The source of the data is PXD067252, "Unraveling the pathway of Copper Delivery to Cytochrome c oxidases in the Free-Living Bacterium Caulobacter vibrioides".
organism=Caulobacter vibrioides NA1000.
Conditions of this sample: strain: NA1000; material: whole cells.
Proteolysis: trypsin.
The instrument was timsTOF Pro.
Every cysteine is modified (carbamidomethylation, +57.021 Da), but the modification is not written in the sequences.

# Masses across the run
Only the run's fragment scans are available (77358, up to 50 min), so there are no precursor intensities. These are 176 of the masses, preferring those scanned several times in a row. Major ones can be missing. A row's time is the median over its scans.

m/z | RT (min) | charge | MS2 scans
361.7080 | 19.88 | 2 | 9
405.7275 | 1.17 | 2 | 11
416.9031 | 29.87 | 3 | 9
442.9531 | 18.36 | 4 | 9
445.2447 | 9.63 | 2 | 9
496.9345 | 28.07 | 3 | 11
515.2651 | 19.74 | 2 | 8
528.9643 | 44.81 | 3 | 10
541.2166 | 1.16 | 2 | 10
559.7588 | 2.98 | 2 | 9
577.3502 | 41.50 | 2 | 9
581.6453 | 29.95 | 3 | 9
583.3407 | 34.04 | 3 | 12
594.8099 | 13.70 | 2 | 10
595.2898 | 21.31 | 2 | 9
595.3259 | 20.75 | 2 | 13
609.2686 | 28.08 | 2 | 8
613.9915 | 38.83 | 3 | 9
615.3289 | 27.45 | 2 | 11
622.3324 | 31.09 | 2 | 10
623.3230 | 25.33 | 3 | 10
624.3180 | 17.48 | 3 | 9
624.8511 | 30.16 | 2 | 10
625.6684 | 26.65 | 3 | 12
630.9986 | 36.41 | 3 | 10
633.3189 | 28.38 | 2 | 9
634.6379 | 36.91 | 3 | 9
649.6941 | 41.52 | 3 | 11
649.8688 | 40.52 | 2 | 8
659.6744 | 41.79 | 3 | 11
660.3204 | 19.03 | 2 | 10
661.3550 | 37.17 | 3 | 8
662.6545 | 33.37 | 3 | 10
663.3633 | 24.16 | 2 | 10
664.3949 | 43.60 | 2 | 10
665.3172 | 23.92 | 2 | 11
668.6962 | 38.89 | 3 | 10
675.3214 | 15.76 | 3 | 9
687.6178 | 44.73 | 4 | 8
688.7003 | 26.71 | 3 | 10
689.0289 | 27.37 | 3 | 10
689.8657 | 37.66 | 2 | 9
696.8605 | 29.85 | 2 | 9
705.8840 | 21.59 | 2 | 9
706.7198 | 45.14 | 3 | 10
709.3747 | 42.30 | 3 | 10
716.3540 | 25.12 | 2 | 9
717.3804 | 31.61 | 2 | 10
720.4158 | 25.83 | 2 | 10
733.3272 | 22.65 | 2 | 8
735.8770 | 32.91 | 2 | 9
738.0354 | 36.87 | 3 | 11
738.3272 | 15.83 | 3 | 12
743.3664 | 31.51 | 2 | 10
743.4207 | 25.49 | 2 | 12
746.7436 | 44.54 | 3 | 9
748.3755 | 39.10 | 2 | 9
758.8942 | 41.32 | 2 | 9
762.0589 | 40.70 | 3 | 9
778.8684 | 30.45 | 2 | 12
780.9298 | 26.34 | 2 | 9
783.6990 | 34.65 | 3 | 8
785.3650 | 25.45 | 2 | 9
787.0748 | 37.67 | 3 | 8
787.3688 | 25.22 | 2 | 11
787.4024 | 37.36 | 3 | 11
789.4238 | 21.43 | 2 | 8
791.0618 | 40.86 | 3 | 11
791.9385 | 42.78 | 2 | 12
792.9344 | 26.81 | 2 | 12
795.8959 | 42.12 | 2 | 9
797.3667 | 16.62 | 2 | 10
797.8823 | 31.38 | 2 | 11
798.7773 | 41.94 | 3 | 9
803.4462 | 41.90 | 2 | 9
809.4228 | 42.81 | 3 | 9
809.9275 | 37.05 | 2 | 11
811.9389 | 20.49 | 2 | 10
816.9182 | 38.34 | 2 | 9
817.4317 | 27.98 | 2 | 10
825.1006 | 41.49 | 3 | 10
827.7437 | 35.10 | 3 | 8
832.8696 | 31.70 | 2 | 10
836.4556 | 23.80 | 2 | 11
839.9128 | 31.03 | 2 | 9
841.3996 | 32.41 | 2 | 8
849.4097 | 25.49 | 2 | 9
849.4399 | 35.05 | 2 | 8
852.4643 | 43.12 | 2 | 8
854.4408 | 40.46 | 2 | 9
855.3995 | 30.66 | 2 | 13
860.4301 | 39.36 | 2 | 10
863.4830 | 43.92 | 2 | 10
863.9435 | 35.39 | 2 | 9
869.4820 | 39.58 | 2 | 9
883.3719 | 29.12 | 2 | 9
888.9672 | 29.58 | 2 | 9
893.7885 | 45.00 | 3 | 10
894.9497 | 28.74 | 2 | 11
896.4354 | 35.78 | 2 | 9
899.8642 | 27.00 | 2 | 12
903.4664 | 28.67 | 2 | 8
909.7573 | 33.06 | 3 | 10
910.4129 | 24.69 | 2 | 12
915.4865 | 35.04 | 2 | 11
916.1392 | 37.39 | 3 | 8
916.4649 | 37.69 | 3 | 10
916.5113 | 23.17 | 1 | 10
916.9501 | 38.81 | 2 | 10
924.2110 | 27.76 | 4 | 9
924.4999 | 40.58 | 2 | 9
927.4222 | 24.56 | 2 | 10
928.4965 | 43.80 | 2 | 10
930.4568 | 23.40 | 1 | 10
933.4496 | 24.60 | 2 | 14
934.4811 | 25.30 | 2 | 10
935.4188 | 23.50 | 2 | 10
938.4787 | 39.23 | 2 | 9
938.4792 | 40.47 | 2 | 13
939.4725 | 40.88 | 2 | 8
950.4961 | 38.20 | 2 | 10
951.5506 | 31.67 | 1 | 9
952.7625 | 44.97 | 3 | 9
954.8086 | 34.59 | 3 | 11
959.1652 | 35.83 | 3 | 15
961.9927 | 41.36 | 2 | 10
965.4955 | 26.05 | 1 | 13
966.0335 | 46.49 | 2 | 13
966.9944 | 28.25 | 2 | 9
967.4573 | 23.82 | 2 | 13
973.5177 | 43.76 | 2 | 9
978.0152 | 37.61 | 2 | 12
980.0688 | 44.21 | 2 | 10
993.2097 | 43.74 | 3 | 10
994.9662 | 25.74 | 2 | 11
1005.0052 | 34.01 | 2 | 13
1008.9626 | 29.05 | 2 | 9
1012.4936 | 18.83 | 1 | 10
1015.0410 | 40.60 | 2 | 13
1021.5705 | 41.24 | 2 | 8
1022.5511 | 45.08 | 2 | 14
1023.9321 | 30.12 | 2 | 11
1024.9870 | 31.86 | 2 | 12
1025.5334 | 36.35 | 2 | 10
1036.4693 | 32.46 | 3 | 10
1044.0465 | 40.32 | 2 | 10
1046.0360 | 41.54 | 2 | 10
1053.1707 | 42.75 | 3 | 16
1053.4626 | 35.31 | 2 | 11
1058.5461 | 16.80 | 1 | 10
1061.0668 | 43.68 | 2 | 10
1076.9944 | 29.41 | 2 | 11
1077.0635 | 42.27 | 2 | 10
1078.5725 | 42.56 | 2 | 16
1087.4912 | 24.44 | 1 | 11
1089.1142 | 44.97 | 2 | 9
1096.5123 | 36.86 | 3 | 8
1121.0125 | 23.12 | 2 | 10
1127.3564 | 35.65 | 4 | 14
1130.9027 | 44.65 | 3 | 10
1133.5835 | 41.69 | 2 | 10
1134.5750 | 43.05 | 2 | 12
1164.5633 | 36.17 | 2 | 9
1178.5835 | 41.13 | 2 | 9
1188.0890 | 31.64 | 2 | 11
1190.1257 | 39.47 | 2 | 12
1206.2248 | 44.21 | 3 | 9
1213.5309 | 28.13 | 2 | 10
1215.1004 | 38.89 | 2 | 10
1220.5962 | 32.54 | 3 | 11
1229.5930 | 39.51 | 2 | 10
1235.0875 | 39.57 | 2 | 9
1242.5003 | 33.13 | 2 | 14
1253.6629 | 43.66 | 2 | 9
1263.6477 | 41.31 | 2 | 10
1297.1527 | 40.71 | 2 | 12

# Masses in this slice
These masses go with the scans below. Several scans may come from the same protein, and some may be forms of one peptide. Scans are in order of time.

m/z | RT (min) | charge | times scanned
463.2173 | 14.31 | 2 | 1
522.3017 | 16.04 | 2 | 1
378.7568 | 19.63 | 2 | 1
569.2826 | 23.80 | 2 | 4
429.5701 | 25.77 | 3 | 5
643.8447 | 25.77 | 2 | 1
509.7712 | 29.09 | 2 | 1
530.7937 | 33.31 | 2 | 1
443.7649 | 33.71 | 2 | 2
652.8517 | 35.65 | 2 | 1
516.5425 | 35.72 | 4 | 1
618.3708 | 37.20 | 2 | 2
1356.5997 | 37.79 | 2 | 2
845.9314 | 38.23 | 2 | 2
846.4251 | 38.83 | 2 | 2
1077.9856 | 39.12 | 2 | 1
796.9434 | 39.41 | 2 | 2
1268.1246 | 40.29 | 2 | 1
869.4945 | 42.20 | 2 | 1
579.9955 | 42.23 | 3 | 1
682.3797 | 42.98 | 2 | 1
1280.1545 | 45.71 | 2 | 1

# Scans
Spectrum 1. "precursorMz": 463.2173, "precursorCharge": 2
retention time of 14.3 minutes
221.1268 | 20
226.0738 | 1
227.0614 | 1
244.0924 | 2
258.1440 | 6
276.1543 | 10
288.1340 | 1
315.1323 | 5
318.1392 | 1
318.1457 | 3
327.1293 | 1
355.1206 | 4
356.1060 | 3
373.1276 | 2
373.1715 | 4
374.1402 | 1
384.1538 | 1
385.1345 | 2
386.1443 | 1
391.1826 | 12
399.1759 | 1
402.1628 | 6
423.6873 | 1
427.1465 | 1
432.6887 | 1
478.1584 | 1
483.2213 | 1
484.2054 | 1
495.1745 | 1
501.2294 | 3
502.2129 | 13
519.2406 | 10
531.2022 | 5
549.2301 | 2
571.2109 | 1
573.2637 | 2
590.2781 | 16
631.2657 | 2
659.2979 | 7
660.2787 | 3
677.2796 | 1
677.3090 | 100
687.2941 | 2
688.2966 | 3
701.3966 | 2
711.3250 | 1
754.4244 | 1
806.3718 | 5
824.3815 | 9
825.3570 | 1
Best match: TFSAQDEK (confidence 0.99)
Fragment ions:
| m/z | ion |
|---|---|
| 221.1268 | a2 |
| 244.0924 | internal QD |
| 258.1440 | y2-H2O |
| 276.1543 | y2 |
| 315.1323 | internal AQD |
| 318.1457 | b3-H2O |
| 373.1715 | y3-H2O |
| 391.1826 | y3 |
| 402.1628 | internal SAQD |
| 501.2294 | y4-H2O |
| 502.2129 | y4-NH3 |
| 519.2406 | y4 |
| 590.2781 | y5 |
| 659.2979 | y6-H2O |
| 660.2787 | y6-NH3 |
| 677.3090 | y6 |
| 806.3718 | y7-H2O |
| 824.3815 | y7 |

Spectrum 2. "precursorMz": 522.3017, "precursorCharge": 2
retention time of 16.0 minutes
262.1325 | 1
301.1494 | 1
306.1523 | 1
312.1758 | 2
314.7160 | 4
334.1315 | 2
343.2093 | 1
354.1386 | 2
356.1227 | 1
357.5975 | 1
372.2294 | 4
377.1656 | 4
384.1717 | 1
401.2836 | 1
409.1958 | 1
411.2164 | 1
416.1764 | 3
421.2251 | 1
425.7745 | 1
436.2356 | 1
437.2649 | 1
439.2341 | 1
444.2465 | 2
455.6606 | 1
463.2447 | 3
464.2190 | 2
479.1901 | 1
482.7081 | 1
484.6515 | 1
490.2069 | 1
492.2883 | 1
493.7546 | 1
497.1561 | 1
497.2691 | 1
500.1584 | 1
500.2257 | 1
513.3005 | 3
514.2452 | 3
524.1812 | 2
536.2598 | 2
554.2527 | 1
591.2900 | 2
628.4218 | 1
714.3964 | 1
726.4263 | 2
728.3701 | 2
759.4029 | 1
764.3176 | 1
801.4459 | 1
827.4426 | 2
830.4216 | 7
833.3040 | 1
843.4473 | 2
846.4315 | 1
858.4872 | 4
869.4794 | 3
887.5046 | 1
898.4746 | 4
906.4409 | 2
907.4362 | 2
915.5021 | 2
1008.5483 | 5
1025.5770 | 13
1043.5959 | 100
Best match: KGDDALLRR (confidence 0.90)
Fragment ions:
| m/z | ion |
|---|---|
| 301.1494 | b3 |
| 314.7160 | y5 2+ |
| 372.2294 | y6 2+ |
| 416.1764 | b4 |
| 421.2251 | y7-NH3 2+ |
| 513.3005 | p-H2O 2+ |
| 628.4218 | y5 |
| 726.4263 | y6-NH3 |
| 858.4872 | y7 |
| 869.4794 | b8 |
| 898.4746 | y8-NH3 |
| 915.5021 | y8 |
| 1043.5959 | p |
Probable second peptide in the scan: HSEVTLDDK/2 at m/z 522.25, with b3 354.1386, y3 377.1656, b5 554.2527, y8 906.4409

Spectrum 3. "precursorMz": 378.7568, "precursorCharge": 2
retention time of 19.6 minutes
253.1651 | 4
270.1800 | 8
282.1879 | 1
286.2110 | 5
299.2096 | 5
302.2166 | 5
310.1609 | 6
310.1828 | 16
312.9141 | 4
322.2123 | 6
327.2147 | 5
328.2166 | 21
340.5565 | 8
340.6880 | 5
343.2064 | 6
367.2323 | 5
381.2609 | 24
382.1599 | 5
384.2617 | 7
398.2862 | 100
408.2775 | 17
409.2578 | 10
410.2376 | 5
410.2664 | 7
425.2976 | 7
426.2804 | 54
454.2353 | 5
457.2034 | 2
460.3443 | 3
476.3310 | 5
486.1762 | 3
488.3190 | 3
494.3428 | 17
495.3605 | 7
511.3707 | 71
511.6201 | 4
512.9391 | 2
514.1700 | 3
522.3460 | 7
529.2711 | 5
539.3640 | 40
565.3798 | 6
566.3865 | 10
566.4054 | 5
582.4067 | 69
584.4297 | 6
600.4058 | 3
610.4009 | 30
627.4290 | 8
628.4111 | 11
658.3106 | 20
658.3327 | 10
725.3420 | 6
Best match: RLGVLAK (confidence 0.80)
Fragment ions:
| m/z | ion |
|---|---|
| 253.1651 | b2-NH3 |
| 270.1800 | internal LGV |
| 310.1828 | b3-NH3 |
| 327.2147 | b3 |
| 398.2862 | a4 |
| 409.2578 | b4-NH3 |
| 426.2804 | b4 |
| 511.3707 | a5 |
| 539.3640 | b5 |
| 582.4067 | a6 |
| 600.4058 | y6 |
| 610.4009 | b6 |

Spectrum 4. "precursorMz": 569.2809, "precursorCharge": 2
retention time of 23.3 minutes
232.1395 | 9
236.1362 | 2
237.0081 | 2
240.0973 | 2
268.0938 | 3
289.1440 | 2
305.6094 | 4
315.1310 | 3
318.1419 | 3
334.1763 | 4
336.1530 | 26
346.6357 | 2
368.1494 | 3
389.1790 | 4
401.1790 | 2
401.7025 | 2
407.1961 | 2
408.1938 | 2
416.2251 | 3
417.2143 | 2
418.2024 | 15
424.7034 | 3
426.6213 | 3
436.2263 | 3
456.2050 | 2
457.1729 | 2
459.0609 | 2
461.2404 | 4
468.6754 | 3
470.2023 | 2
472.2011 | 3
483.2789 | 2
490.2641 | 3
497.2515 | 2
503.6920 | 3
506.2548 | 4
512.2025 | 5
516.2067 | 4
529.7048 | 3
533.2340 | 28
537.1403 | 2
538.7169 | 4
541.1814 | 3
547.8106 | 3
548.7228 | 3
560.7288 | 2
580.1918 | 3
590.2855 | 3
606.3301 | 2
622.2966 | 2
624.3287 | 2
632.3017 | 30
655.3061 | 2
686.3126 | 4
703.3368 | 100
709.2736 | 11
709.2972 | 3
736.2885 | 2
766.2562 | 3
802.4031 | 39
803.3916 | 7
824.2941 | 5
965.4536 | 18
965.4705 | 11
Best match: TAYVAVDADGR (confidence 0.99)
Fragment ions:
| m/z | ion |
|---|---|
| 232.1395 | y2 |
| 318.1419 | b3-H2O |
| 334.1763 | internal AYV |
| 336.1530 | b3 |
| 401.1790 | y4-NH3 |
| 401.7025 | y8 2+ |
| 417.2143 | b4-H2O |
| 418.2024 | y4 |
| 506.2548 | b5 |
| 516.2067 | y5-NH3 |
| 533.2340 | y5 |
| 632.3017 | y6 |
| 686.3126 | y7-NH3 |
| 703.3368 | y7 |
| 802.4031 | y8 |
| 965.4705 | y9 |

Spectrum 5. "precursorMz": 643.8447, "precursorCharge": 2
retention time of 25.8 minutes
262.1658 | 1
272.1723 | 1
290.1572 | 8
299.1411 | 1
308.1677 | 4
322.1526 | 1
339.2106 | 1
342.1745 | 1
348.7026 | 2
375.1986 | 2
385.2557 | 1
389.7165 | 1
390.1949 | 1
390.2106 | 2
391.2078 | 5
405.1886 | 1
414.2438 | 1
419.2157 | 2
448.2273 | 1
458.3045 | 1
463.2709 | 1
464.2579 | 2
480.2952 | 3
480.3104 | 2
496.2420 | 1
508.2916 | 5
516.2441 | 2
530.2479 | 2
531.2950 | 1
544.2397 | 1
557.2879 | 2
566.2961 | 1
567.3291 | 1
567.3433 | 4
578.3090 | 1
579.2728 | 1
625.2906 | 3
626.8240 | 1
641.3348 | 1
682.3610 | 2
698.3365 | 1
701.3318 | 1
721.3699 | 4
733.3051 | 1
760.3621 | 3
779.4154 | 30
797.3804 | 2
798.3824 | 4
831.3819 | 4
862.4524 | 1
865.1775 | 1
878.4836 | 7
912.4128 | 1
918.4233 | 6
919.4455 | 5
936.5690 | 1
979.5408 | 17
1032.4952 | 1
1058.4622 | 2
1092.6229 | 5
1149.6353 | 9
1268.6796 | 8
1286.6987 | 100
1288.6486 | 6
Best match: HGLTVPDAALHR (confidence 0.90)
Fragment ions:
| m/z | ion |
|---|---|
| 290.1572 | b3-H2O |
| 308.1677 | b3 |
| 390.2106 | y7 2+ |
| 391.2078 | b4-H2O |
| 480.2952 | a5 |
| 508.2916 | b5 |
| 567.3291 | y5 |
| 682.3610 | y6 |
| 779.4154 | y7 |
| 862.4524 | b9 |
| 878.4836 | y8 |
| 979.5408 | y9 |
| 1092.6229 | y10 |
| 1149.6353 | y11 |
| 1286.6987 | p |

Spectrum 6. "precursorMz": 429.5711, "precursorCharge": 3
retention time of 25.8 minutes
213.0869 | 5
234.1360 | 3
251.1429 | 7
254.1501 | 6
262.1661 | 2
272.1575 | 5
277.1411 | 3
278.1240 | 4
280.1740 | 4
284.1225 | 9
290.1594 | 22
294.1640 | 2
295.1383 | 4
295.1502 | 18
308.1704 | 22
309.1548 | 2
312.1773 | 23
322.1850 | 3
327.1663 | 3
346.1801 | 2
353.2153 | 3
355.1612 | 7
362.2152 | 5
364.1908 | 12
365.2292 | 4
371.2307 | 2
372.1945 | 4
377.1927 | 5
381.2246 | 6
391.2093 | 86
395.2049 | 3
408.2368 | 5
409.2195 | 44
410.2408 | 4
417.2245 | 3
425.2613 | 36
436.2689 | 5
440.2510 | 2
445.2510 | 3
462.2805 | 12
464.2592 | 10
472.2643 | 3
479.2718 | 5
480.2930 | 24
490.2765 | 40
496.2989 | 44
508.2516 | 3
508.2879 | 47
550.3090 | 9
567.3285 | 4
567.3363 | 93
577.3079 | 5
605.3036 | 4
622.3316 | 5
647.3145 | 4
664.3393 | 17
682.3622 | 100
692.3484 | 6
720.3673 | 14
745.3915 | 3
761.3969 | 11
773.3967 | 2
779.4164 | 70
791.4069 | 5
The same neutral mass as scan 5, at another charge and at about the same time. Recurring here: scan 5's b3, b5, y5, y6 and y7.
Best match: HGLTVPDAALHR (confidence 0.99)
Fragment ions:
| m/z | ion |
|---|---|
| 213.0869 | internal PD |
| 280.1740 | a3 |
| 284.1225 | internal PDA |
| 290.1594 | b3-H2O |
| 295.1502 | y2-NH3 |
| 308.1704 | b3 |
| 312.1773 | y2 |
| 322.1850 | internal ALH |
| 355.1612 | internal PDAA |
| 371.2307 | internal GLTV |
| 381.2246 | a4 |
| 391.2093 | b4-H2O |
| 408.2368 | y3-NH3 |
| 409.2195 | b4 |
| 425.2613 | y3 |
| 479.2718 | y4-NH3 |
| 480.2930 | a5 |
| 496.2989 | y4 |
| 508.2879 | b5 |
| 550.3090 | y5-NH3 |
| 567.3363 | y5 |
| 605.3036 | internal PDAALH |
| 682.3622 | y6 |
| 720.3673 | b7 |
| 773.3967 | b8-H2O |
| 779.4164 | y7 |
| 791.4069 | b8 |

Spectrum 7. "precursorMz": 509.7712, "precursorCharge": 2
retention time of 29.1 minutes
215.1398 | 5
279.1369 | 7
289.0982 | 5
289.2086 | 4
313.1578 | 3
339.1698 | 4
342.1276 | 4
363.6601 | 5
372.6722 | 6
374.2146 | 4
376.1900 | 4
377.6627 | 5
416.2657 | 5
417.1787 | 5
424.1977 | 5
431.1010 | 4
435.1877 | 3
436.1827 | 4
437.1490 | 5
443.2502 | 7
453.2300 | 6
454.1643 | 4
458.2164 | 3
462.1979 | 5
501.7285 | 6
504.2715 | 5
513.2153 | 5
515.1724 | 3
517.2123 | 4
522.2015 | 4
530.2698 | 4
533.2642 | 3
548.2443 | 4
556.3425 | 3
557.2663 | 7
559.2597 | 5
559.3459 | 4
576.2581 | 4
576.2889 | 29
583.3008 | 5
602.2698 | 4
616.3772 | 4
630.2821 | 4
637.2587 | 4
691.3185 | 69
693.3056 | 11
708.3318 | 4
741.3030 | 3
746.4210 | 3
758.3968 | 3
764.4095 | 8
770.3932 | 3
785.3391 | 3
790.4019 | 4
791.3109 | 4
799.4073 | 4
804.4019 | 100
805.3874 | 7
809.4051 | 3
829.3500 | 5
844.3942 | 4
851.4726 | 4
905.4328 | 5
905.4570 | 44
Best match: ITLDCQLR (confidence 0.99)
Fragment ions:
| m/z | ion |
|---|---|
| 215.1398 | b2 |
| 289.0982 | internal CQ |
| 416.2657 | y3 |
| 443.2502 | b4 |
| 453.2300 | y7 2+ |
| 559.2597 | y4-NH3 |
| 576.2889 | y4 |
| 691.3185 | y5 |
| 804.4019 | y6 |
| 905.4570 | y7 |

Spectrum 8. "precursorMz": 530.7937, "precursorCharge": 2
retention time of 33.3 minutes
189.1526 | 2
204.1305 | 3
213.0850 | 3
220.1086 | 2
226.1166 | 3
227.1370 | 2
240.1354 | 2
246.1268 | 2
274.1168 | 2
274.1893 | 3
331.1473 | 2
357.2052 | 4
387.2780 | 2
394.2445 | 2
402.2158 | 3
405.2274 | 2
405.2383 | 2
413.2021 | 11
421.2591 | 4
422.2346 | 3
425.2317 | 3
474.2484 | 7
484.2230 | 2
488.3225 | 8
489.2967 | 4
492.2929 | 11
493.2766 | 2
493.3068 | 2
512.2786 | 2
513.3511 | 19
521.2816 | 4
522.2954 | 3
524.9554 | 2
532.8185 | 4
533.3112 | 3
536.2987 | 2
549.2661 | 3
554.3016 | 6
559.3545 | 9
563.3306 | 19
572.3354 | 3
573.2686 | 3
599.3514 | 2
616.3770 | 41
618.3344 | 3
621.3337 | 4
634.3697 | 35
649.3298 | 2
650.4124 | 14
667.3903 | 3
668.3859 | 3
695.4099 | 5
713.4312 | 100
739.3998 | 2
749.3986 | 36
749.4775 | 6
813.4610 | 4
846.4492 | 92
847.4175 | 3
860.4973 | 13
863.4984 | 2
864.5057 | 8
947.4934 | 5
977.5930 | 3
Best match: LTPDAAAFVR (confidence 0.99)
Fragment ions:
| m/z | ion |
|---|---|
| 274.1893 | y2 |
| 421.2591 | y3 |
| 474.2484 | y9 2+ |
| 492.2929 | y4 |
| 563.3306 | y5 |
| 573.2686 | internal PDAAAF |
| 634.3697 | y6 |
| 749.3986 | y7 |
| 846.4492 | y8 |
| 947.4934 | y9 |
Probable second peptide in the scan: LCGVPSLDVHPLKR/3 at m/z 530.96, with b3 331.1473, y4 513.3511, y5 650.4124, y6 749.4775, y7 864.5057, y8 977.5930

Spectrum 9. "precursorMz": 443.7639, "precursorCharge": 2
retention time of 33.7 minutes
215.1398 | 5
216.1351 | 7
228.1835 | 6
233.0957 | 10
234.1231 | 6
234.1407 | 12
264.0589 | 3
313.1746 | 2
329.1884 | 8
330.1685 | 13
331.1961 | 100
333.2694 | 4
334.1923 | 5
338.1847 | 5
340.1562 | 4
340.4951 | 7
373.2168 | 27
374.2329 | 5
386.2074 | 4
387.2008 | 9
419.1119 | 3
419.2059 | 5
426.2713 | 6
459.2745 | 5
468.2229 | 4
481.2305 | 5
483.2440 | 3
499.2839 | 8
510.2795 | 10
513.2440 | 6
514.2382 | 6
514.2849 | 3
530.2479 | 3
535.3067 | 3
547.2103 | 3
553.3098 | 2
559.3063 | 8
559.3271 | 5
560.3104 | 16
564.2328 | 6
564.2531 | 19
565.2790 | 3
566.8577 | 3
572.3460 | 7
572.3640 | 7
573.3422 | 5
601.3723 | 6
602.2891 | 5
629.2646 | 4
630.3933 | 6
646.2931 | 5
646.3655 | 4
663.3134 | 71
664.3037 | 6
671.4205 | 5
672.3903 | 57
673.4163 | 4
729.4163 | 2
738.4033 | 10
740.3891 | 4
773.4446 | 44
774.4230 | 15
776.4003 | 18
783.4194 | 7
Best match: LTLDIPSK (confidence 0.98)
Fragment ions:
| m/z | ion |
|---|---|
| 215.1398 | b2 |
| 216.1351 | y2-H2O |
| 234.1407 | y2 |
| 331.1961 | y3 |
| 426.2713 | y4-H2O |
| 559.3063 | y5 |
| 672.3903 | y6 |
| 773.4446 | y7 |

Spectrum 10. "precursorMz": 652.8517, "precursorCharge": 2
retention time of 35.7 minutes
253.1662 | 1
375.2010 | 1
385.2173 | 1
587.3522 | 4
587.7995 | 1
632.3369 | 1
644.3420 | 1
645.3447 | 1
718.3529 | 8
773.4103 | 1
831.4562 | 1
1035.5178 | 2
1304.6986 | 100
Best match: LRDFADLVEAR (confidence 0.99)
Fragment ions:
| m/z | ion |
|---|---|
| 253.1662 | b2-NH3 |
| 375.2010 | y3 |
| 385.2173 | b3 |
| 587.3522 | y5 |
| 587.7995 | y10-NH3 2+ |
| 644.3420 | p-NH3 2+ |
| 718.3529 | b6 |
| 773.4103 | y7 |
| 1035.5178 | y9 |
| 1304.6986 | p |

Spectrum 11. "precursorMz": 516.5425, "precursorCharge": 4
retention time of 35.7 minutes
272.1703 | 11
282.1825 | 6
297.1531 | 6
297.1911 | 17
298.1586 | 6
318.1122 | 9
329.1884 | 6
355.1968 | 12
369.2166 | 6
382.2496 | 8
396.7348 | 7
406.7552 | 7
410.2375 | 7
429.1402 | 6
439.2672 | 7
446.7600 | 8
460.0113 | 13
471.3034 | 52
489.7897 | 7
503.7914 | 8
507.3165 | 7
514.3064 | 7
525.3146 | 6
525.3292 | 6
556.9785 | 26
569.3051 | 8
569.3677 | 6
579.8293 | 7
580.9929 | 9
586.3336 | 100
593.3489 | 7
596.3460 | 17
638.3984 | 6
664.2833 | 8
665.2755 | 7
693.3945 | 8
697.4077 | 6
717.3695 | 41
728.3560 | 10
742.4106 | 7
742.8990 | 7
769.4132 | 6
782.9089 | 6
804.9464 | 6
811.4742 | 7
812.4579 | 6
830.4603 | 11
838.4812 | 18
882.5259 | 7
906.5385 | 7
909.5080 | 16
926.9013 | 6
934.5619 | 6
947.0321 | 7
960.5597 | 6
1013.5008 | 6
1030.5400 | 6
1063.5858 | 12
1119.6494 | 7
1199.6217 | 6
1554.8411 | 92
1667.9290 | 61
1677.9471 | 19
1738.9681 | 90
Best match: VAGPALATRPVAEIMDAKPR (confidence 0.99)
Fragment ions:
| m/z | ion |
|---|---|
| 272.1703 | y2 |
| 282.1825 | internal PAL |
| 297.1911 | internal AKP |
| 318.1122 | internal MDA |
| 410.2375 | b9-H2O 2+ |
| 471.3034 | y4 |
| 569.3051 | y5-NH3 |
| 586.3336 | y5 |
| 717.3695 | y6 |
| 742.4106 | y13 2+ |
| 769.4132 | y14-NH3 2+ |
| 812.4579 | y7-H2O |
| 830.4603 | y7 |
| 909.5080 | y17-H2O 2+ |
| 934.5619 | b10 |
| 947.0321 | y18 2+ |
| 1013.5008 | y9-NH3 |
| 1030.5400 | y9 |
| 1554.8411 | y14 |
| 1667.9290 | y15 |
| 1738.9681 | y16 |

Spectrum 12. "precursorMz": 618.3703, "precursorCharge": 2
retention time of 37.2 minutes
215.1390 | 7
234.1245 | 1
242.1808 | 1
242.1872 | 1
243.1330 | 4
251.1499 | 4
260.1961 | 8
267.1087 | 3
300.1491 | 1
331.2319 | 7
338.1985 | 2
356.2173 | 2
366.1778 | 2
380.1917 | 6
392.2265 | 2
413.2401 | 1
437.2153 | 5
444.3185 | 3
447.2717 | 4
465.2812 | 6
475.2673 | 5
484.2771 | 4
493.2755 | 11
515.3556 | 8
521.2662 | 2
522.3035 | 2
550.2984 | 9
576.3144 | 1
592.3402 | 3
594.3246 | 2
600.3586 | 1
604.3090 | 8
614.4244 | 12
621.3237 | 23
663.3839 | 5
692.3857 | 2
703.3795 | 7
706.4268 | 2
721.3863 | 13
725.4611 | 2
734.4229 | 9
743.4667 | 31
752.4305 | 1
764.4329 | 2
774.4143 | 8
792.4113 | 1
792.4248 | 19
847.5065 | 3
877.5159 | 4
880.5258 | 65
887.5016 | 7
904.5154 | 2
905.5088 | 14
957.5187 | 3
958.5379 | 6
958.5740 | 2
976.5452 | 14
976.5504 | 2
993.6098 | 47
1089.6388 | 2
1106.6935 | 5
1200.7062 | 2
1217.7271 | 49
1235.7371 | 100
Best match: EILHEVALALK (confidence 0.99)
Fragment ions:
| m/z | ion |
|---|---|
| 215.1390 | a2 |
| 242.1872 | y2-H2O |
| 243.1330 | b2 |
| 251.1499 | internal LH |
| 260.1961 | y2 |
| 267.1087 | internal HE |
| 331.2319 | y3 |
| 356.2173 | b3 |
| 366.1778 | internal HEV |
| 380.1917 | internal LHE |
| 413.2401 | internal EVAL |
| 437.2153 | internal HEVA |
| 444.3185 | y4 |
| 465.2812 | a4 |
| 475.2673 | b4-H2O |
| 493.2755 | b4 |
| 515.3556 | y5 |
| 604.3090 | b5-H2O |
| 614.4244 | y6 |
| 703.3795 | b6-H2O |
| 721.3863 | b6 |
| 725.4611 | y7-H2O |
| 743.4667 | y7 |
| 764.4329 | a7 |
| 774.4143 | b7-H2O |
| 792.4248 | b7 |
| 877.5159 | a8 |
| 880.5258 | y8 |
| 887.5016 | b8-H2O |
| 905.5088 | b8 |
| 958.5379 | b9-H2O |
| 976.5452 | b9 |
| 993.6098 | y9 |
| 1089.6388 | b10 |
| 1106.6935 | y10 |
| 1235.7371 | p |

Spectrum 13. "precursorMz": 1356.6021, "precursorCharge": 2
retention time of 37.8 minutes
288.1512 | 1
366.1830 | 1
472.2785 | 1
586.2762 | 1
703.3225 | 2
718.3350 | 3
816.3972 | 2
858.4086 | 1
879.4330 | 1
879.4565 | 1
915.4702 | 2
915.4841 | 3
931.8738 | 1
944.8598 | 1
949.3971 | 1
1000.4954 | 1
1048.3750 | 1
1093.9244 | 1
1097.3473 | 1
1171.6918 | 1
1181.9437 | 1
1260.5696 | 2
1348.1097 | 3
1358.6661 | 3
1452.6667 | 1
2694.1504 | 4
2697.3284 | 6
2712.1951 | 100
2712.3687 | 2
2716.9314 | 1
Best match: ASEGGSTLLVSYDGDPECGVEIDGER (confidence 0.60)
Fragment ions:
| m/z | ion |
|---|---|
| 703.3225 | b8 |
| 718.3350 | y6 |
| 816.3972 | b9 |
| 915.4841 | b10 |
| 1260.5696 | y11 |
| 1348.1097 | p-NH3 2+ |
| 1452.6667 | b15 |
| 2712.1951 | p |

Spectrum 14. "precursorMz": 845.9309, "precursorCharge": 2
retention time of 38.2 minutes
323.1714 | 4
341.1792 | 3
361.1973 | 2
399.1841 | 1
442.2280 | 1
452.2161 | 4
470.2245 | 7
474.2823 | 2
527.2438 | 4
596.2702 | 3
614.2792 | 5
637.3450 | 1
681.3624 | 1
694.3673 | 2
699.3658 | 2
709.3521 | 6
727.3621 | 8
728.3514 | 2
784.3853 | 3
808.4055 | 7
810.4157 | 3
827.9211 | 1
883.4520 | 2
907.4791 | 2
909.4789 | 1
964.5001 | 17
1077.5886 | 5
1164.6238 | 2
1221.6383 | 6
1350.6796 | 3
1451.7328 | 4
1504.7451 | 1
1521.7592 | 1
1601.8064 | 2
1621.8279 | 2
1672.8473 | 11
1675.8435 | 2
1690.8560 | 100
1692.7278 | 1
Best match: APATEGSIGVNGYLWR (confidence 0.99)
Fragment ions:
| m/z | ion |
|---|---|
| 323.1714 | b4-H2O |
| 341.1792 | b4 |
| 361.1973 | y2 |
| 399.1841 | internal PATE |
| 442.2280 | a5 |
| 452.2161 | b5-H2O |
| 470.2245 | b5 |
| 474.2823 | y3 |
| 527.2438 | b6 |
| 596.2702 | b7-H2O |
| 614.2792 | b7 |
| 637.3450 | y4 |
| 694.3673 | y5 |
| 699.3658 | a8 |
| 709.3521 | b8-H2O |
| 727.3621 | b8 |
| 784.3853 | b9 |
| 808.4055 | y6 |
| 810.4157 | y15 2+ |
| 883.4520 | b10 |
| 907.4791 | y7 |
| 964.5001 | y8 |
| 1077.5886 | y9 |
| 1164.6238 | y10 |
| 1221.6383 | y11 |
| 1350.6796 | y12 |
| 1451.7328 | y13 |
| 1504.7451 | y14-H2O |
| 1601.8064 | y15-H2O |
| 1690.8560 | p |

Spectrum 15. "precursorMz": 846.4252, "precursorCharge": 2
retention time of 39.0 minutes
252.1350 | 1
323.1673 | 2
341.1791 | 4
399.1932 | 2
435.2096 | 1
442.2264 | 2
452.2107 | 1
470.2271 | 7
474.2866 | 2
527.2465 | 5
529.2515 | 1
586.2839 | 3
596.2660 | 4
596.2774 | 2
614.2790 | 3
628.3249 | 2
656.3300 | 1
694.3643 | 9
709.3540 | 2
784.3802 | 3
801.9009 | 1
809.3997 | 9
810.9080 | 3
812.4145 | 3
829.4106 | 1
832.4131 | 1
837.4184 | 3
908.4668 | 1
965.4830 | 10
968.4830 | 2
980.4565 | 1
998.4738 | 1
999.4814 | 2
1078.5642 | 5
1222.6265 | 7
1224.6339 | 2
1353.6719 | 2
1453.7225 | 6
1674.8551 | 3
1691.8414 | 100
Relative to scan 14, the neutral mass is about 0.99 Da heavier. Recurring here: scan 14's b4, b5, b6, b7, b9, y3 and y5. Shifted by that mass: that scan's y6 to 809.3997, y7 to 908.4668, y8 to 965.4830, y9 to 1078.5642, y11 to 1222.6265.
Best match: APATEGSIGVN[Deamidated]GYLWR (confidence 0.99)
Fragment ions:
| m/z | ion |
|---|---|
| 323.1673 | b4-H2O |
| 341.1791 | b4 |
| 452.2107 | b5-H2O |
| 470.2271 | b5 |
| 474.2866 | y3 |
| 527.2465 | b6 |
| 586.2839 | a7 |
| 596.2660 | b7-H2O |
| 614.2790 | b7 |
| 694.3643 | y5 |
| 709.3540 | b8-H2O |
| 784.3802 | b9 |
| 801.9009 | y15-H2O 2+ |
| 809.3997 | y6 |
| 810.9080 | y15 2+ |
| 837.4184 | p-H2O 2+ |
| 908.4668 | y7 |
| 965.4830 | y8 |
| 980.4565 | b11-H2O |
| 998.4738 | b11 |
| 1078.5642 | y9 |
| 1222.6265 | y11 |
| 1691.8414 | p |

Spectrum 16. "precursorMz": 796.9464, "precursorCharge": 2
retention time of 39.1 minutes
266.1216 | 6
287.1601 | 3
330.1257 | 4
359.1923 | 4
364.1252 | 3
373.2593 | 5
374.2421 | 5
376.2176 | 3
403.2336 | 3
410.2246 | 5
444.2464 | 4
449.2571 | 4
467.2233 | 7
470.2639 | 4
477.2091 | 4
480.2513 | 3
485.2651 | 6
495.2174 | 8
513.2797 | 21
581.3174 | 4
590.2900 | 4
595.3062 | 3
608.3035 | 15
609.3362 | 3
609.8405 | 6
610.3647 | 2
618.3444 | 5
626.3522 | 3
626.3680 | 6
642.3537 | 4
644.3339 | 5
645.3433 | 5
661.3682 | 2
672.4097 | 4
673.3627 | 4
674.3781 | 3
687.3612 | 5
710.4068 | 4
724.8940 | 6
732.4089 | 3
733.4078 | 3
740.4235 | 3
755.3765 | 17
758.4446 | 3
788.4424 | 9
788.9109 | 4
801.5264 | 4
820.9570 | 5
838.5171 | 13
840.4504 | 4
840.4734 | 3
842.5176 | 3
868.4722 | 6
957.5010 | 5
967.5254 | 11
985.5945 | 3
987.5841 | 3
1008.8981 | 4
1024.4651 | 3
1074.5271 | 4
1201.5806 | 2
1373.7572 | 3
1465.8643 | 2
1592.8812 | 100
Best match: HDELLFIVIHQTK (confidence 0.99)
Fragment ions:
| m/z | ion |
|---|---|
| 359.1923 | y3-NH3 |
| 364.1252 | b3-H2O |
| 374.2421 | internal LLF |
| 376.2176 | y3 |
| 467.2233 | a4 |
| 477.2091 | b4-H2O |
| 495.2174 | b4 |
| 513.2797 | y4 |
| 590.2900 | b5-H2O |
| 608.3035 | b5 |
| 609.3362 | b10 2+ |
| 626.3680 | y5 |
| 673.3627 | b11 2+ |
| 755.3765 | b6 |
| 788.4424 | p-NH3 2+ |
| 838.5171 | y7 |
| 868.4722 | b7 |
| 967.5254 | b8 |
| 985.5945 | y8 |
| 1592.8812 | p |

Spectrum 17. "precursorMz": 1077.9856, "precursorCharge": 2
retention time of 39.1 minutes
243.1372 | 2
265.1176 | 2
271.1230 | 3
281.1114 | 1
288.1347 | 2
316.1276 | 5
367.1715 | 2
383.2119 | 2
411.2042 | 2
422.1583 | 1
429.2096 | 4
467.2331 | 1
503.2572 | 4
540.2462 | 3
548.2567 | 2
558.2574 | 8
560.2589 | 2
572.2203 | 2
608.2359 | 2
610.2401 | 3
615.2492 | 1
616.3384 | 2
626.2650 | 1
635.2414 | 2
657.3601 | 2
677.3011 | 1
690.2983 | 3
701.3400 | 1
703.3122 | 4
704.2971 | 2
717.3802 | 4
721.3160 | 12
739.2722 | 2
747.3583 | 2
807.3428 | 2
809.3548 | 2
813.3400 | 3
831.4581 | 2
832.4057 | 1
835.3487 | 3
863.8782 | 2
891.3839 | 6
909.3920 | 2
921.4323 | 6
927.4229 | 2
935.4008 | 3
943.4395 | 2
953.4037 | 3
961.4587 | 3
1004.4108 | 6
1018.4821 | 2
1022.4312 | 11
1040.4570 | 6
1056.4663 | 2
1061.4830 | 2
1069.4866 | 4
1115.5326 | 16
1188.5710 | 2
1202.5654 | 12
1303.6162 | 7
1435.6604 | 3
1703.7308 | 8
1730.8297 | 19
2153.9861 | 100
Best match: EWIEYMTSPGEDTLAQER (confidence 0.99)
Fragment ions:
| m/z | ion |
|---|---|
| 288.1347 | a2 |
| 316.1276 | b2 |
| 411.2042 | b3-H2O |
| 429.2096 | b3 |
| 503.2572 | y4 |
| 540.2462 | b4-H2O |
| 558.2574 | b4 |
| 616.3384 | y5 |
| 703.3122 | b5-H2O |
| 717.3802 | y6 |
| 721.3160 | b5 |
| 832.4057 | y7 |
| 863.8782 | y15 2+ |
| 935.4008 | b7-H2O |
| 943.4395 | y8-H2O |
| 953.4037 | b7 |
| 961.4587 | y8 |
| 1018.4821 | y9 |
| 1022.4312 | b8-H2O |
| 1040.4570 | b8 |
| 1069.4866 | p-NH3 2+ |
| 1115.5326 | y10 |
| 1202.5654 | y11 |
| 1303.6162 | y12 |

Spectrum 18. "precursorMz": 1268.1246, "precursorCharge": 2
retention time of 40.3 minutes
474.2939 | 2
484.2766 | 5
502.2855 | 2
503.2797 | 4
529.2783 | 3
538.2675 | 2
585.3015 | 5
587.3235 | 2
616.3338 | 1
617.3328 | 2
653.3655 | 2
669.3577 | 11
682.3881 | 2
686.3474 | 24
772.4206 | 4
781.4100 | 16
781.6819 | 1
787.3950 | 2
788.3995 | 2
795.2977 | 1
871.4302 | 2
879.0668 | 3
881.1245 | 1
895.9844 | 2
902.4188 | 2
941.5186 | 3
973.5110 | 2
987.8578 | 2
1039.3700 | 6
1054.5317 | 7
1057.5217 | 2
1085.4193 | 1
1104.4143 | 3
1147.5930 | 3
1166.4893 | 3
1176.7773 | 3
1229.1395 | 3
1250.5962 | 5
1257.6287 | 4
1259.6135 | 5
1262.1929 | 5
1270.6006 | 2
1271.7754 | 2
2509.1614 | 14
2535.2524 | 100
Best match: IADAGGAICINSIYLTDTTPSPER (confidence 0.90)
Fragment ions:
| m/z | ion |
|---|---|
| 538.2675 | b7-H2O |
| 585.3015 | y5 |
| 669.3577 | b8 |
| 686.3474 | y6 |
| 787.3950 | y7 |
| 902.4188 | y8 |
| 1054.5317 | y19 2+ |
| 1259.6135 | p-NH3 2+ |
| 2535.2524 | p |

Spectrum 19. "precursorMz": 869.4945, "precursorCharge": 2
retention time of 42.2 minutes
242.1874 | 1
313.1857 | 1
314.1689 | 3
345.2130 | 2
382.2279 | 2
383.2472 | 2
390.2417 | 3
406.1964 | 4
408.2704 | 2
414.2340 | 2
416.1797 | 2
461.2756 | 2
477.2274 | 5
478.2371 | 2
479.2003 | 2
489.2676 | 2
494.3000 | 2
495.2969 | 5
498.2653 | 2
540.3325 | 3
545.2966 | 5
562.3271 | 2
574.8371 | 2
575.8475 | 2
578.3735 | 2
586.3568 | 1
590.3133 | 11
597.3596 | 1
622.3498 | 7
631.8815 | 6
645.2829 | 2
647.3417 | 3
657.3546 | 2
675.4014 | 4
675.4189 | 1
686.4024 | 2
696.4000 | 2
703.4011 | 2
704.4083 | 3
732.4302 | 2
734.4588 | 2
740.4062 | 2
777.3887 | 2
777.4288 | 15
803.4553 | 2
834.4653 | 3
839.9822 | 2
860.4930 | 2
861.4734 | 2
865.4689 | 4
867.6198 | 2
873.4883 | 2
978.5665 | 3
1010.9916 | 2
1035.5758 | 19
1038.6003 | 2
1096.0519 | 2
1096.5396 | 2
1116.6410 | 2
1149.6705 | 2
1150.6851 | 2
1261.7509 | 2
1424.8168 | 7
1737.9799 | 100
Best match: ALEYLLGLKDQSFLK (confidence 0.99)
Fragment ions:
| m/z | ion |
|---|---|
| 242.1874 | y2-H2O |
| 314.1689 | b3 |
| 390.2417 | y3-NH3 |
| 406.1964 | internal LEY |
| 414.2340 | internal GLKD |
| 477.2274 | b4 |
| 494.3000 | y4 |
| 574.8371 | y10 2+ |
| 590.3133 | b5 |
| 622.3498 | y5 |
| 657.3546 | b12-H2O 2+ |
| 675.4014 | a6 |
| 703.4011 | b6 |
| 704.4083 | y12-NH3 2+ |
| 777.4288 | y13 2+ |
| 860.4930 | p-H2O 2+ |
| 865.4689 | y7 |
| 978.5665 | y8 |
| 1035.5758 | y9 |
| 1116.6410 | b10 |
| 1261.7509 | y11 |
| 1424.8168 | y12 |
| 1737.9799 | p |

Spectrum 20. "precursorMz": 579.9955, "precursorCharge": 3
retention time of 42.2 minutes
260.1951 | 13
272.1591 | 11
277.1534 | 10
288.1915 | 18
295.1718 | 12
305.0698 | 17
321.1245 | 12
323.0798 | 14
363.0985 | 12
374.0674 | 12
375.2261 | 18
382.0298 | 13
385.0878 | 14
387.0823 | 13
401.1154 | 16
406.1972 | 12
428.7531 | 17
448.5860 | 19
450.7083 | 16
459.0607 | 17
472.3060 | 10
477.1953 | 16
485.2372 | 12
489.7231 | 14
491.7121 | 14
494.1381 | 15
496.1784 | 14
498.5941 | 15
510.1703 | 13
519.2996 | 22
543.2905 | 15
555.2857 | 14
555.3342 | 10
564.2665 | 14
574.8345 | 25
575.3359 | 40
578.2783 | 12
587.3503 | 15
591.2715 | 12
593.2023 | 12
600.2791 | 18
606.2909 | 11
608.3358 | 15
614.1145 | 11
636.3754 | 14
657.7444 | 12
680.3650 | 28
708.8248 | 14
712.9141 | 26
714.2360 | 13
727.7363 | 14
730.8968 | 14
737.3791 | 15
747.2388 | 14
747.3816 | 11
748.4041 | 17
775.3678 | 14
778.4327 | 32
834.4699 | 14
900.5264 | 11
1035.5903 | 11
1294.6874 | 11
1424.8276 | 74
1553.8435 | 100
The same neutral mass as scan 19, in a different charge state and at about the same time. The peaks in common include that scan's y9, y10 2+ and y12.
Best match: ALEYLLGLKDQSFLK (confidence 0.90)
Fragment ions:
| m/z | ion |
|---|---|
| 260.1951 | y2 |
| 406.1972 | internal LEY |
| 574.8345 | y10 2+ |
| 712.9141 | y12 2+ |
| 730.8968 | b13-H2O 2+ |
| 737.3791 | y6 |
| 1035.5903 | y9 |
| 1424.8276 | y12 |
| 1553.8435 | y13 |

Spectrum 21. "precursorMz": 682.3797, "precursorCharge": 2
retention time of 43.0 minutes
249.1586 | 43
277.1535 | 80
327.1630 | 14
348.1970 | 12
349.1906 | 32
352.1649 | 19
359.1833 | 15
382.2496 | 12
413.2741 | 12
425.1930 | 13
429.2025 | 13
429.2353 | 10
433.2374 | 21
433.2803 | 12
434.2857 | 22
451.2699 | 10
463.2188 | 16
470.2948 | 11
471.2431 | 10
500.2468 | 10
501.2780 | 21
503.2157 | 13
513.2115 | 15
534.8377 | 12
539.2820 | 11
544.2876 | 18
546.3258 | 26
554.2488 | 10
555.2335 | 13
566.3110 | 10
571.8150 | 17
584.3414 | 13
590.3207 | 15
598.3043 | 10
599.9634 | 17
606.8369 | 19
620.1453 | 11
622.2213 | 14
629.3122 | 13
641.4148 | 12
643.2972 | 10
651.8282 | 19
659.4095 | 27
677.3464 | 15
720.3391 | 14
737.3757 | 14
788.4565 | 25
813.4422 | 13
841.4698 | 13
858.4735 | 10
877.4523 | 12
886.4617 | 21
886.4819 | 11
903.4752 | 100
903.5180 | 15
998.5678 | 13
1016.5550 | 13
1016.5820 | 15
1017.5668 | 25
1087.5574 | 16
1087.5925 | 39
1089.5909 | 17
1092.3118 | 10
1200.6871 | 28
Best match: YLALDELLSAQK (confidence 0.99)
Fragment ions:
| m/z | ion |
|---|---|
| 249.1586 | a2 |
| 277.1535 | b2 |
| 348.1970 | b3 |
| 433.2374 | y4 |
| 471.2431 | internal LDEL |
| 546.3258 | y5 |
| 659.4095 | y6 |
| 788.4565 | y7 |
| 886.4617 | y8-NH3 |
| 903.4752 | y8 |
| 998.5678 | y9-H2O |
| 1016.5550 | y9 |
| 1087.5925 | y10 |
| 1089.5909 | b10 |
| 1200.6871 | y11 |

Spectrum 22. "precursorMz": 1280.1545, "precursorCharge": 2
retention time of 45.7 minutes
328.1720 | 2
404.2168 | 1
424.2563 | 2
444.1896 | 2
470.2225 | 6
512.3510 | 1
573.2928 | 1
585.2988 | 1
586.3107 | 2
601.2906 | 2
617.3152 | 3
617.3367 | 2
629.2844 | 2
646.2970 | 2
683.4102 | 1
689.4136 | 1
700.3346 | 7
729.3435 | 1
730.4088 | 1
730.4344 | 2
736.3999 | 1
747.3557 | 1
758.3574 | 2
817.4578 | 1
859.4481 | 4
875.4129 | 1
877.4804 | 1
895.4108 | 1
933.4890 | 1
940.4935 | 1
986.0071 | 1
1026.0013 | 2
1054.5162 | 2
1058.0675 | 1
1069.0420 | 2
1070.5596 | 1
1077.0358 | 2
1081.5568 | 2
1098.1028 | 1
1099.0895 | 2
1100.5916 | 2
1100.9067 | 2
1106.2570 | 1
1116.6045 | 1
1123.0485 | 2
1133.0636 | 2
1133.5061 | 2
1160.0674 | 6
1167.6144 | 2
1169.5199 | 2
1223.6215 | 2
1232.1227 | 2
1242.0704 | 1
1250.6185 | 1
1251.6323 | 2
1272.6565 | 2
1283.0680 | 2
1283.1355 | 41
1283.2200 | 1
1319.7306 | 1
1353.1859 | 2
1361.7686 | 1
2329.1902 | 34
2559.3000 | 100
Best match: MVPVGTDPNTFVNALADSPTPIFR (confidence 0.90)
Fragment ions:
| m/z | ion |
|---|---|
| 328.1720 | b3 |
| 700.3346 | b7 |
| 730.4344 | y6 |
| 817.4578 | y7 |
| 1116.6045 | y10 |
| 2329.1902 | y22 |
| 2559.3000 | p |

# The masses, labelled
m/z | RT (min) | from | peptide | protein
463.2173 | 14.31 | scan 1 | TFSAQDEK | DUF3576 domain-containing protein (A0A0H3CEJ8)
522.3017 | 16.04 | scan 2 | KGDDALLRR | lpxI
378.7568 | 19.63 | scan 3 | RLGVLAK (uncertain) | lpxI, if the peptide is right
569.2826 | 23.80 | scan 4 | TAYVAVDADGR | CBS pair-family sensor histidine kinase/receiver domain protein (A0A0H3CCV4)
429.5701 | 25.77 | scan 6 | HGLTVPDAALHR | kynA
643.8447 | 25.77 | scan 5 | HGLTVPDAALHR | kynA
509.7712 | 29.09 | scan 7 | ITLDCQLR | CBS pair-family sensor histidine kinase/receiver domain protein (A0A0H3CCV4)
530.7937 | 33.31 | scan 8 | LTPDAAAFVR | CBS pair-family sensor histidine kinase/receiver domain protein (A0A0H3CCV4)
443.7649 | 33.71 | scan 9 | LTLDIPSK | abfA
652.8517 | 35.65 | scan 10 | LRDFADLVEAR | CBS pair-family sensor histidine kinase/receiver domain protein (A0A0H3CCV4)
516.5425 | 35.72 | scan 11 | VAGPALATRPVAEIMDAKPR | CBS pair-family sensor histidine kinase/receiver domain protein (A0A0H3CCV4)
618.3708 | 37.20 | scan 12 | EILHEVALALK | kynA
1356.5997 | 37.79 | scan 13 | ASEGGSTLLVSYDGDPECGVEIDGER (uncertain) | CBS pair-family sensor histidine kinase/receiver domain protein (A0A0H3CCV4), if the peptide is right
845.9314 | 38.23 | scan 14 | APATEGSIGVNGYLWR | DUF3576 domain-containing protein (A0A0H3CEJ8)
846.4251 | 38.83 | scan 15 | APATEGSIGVN[Deamidated]GYLWR | DUF3576 domain-containing protein (A0A0H3CEJ8)
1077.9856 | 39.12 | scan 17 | EWIEYMTSPGEDTLAQER | abfA
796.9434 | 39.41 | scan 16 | HDELLFIVIHQTK | kynA
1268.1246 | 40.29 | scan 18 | IADAGGAICINSIYLTDTTPSPER | Microsomal dipeptidase (A0A0H3CAT8)
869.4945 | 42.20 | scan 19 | ALEYLLGLKDQSFLK | kynA
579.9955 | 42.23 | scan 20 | ALEYLLGLKDQSFLK | kynA
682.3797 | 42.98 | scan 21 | YLALDELLSAQK | kynA
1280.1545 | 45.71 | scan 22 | MVPVGTDPNTFVNALADSPTPIFR | CBS pair-family sensor histidine kinase/receiver domain protein (A0A0H3CCV4)

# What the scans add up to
- Scans 1, 14 and 15: 2 peptides of DUF3576 domain-containing protein (CCNA_03864, A0A0H3CEJ8). These scans cover residues 40-47 and 62-77 of its 175 residues.
- Scans 4, 7, 8, 10, 11 and 22: 6 peptides of CBS pair-family sensor histidine kinase/receiver domain protein (CCNA_03265, A0A0H3CCV4). These scans cover residues 59-113, 167-176, 212-222 and 285-292 of its 510 residues. Scan 13 may belong here too.
- Scans 5, 6, 12, 16, 19, 20 and 21: 5 peptides of Tryptophan 2,3-dioxygenase (kynA, Q9A4E8). These scans cover residues 10-21, 27-39, 45-55, 114-128 and 160-171 of its 263 residues.
- Scans 9 and 17: 2 peptides of non-reducing end alpha-L-arabinofuranosidase (abfA, A0A0H3C6Q9). These scans cover residues 161-178 and 501-508 of its 516 residues.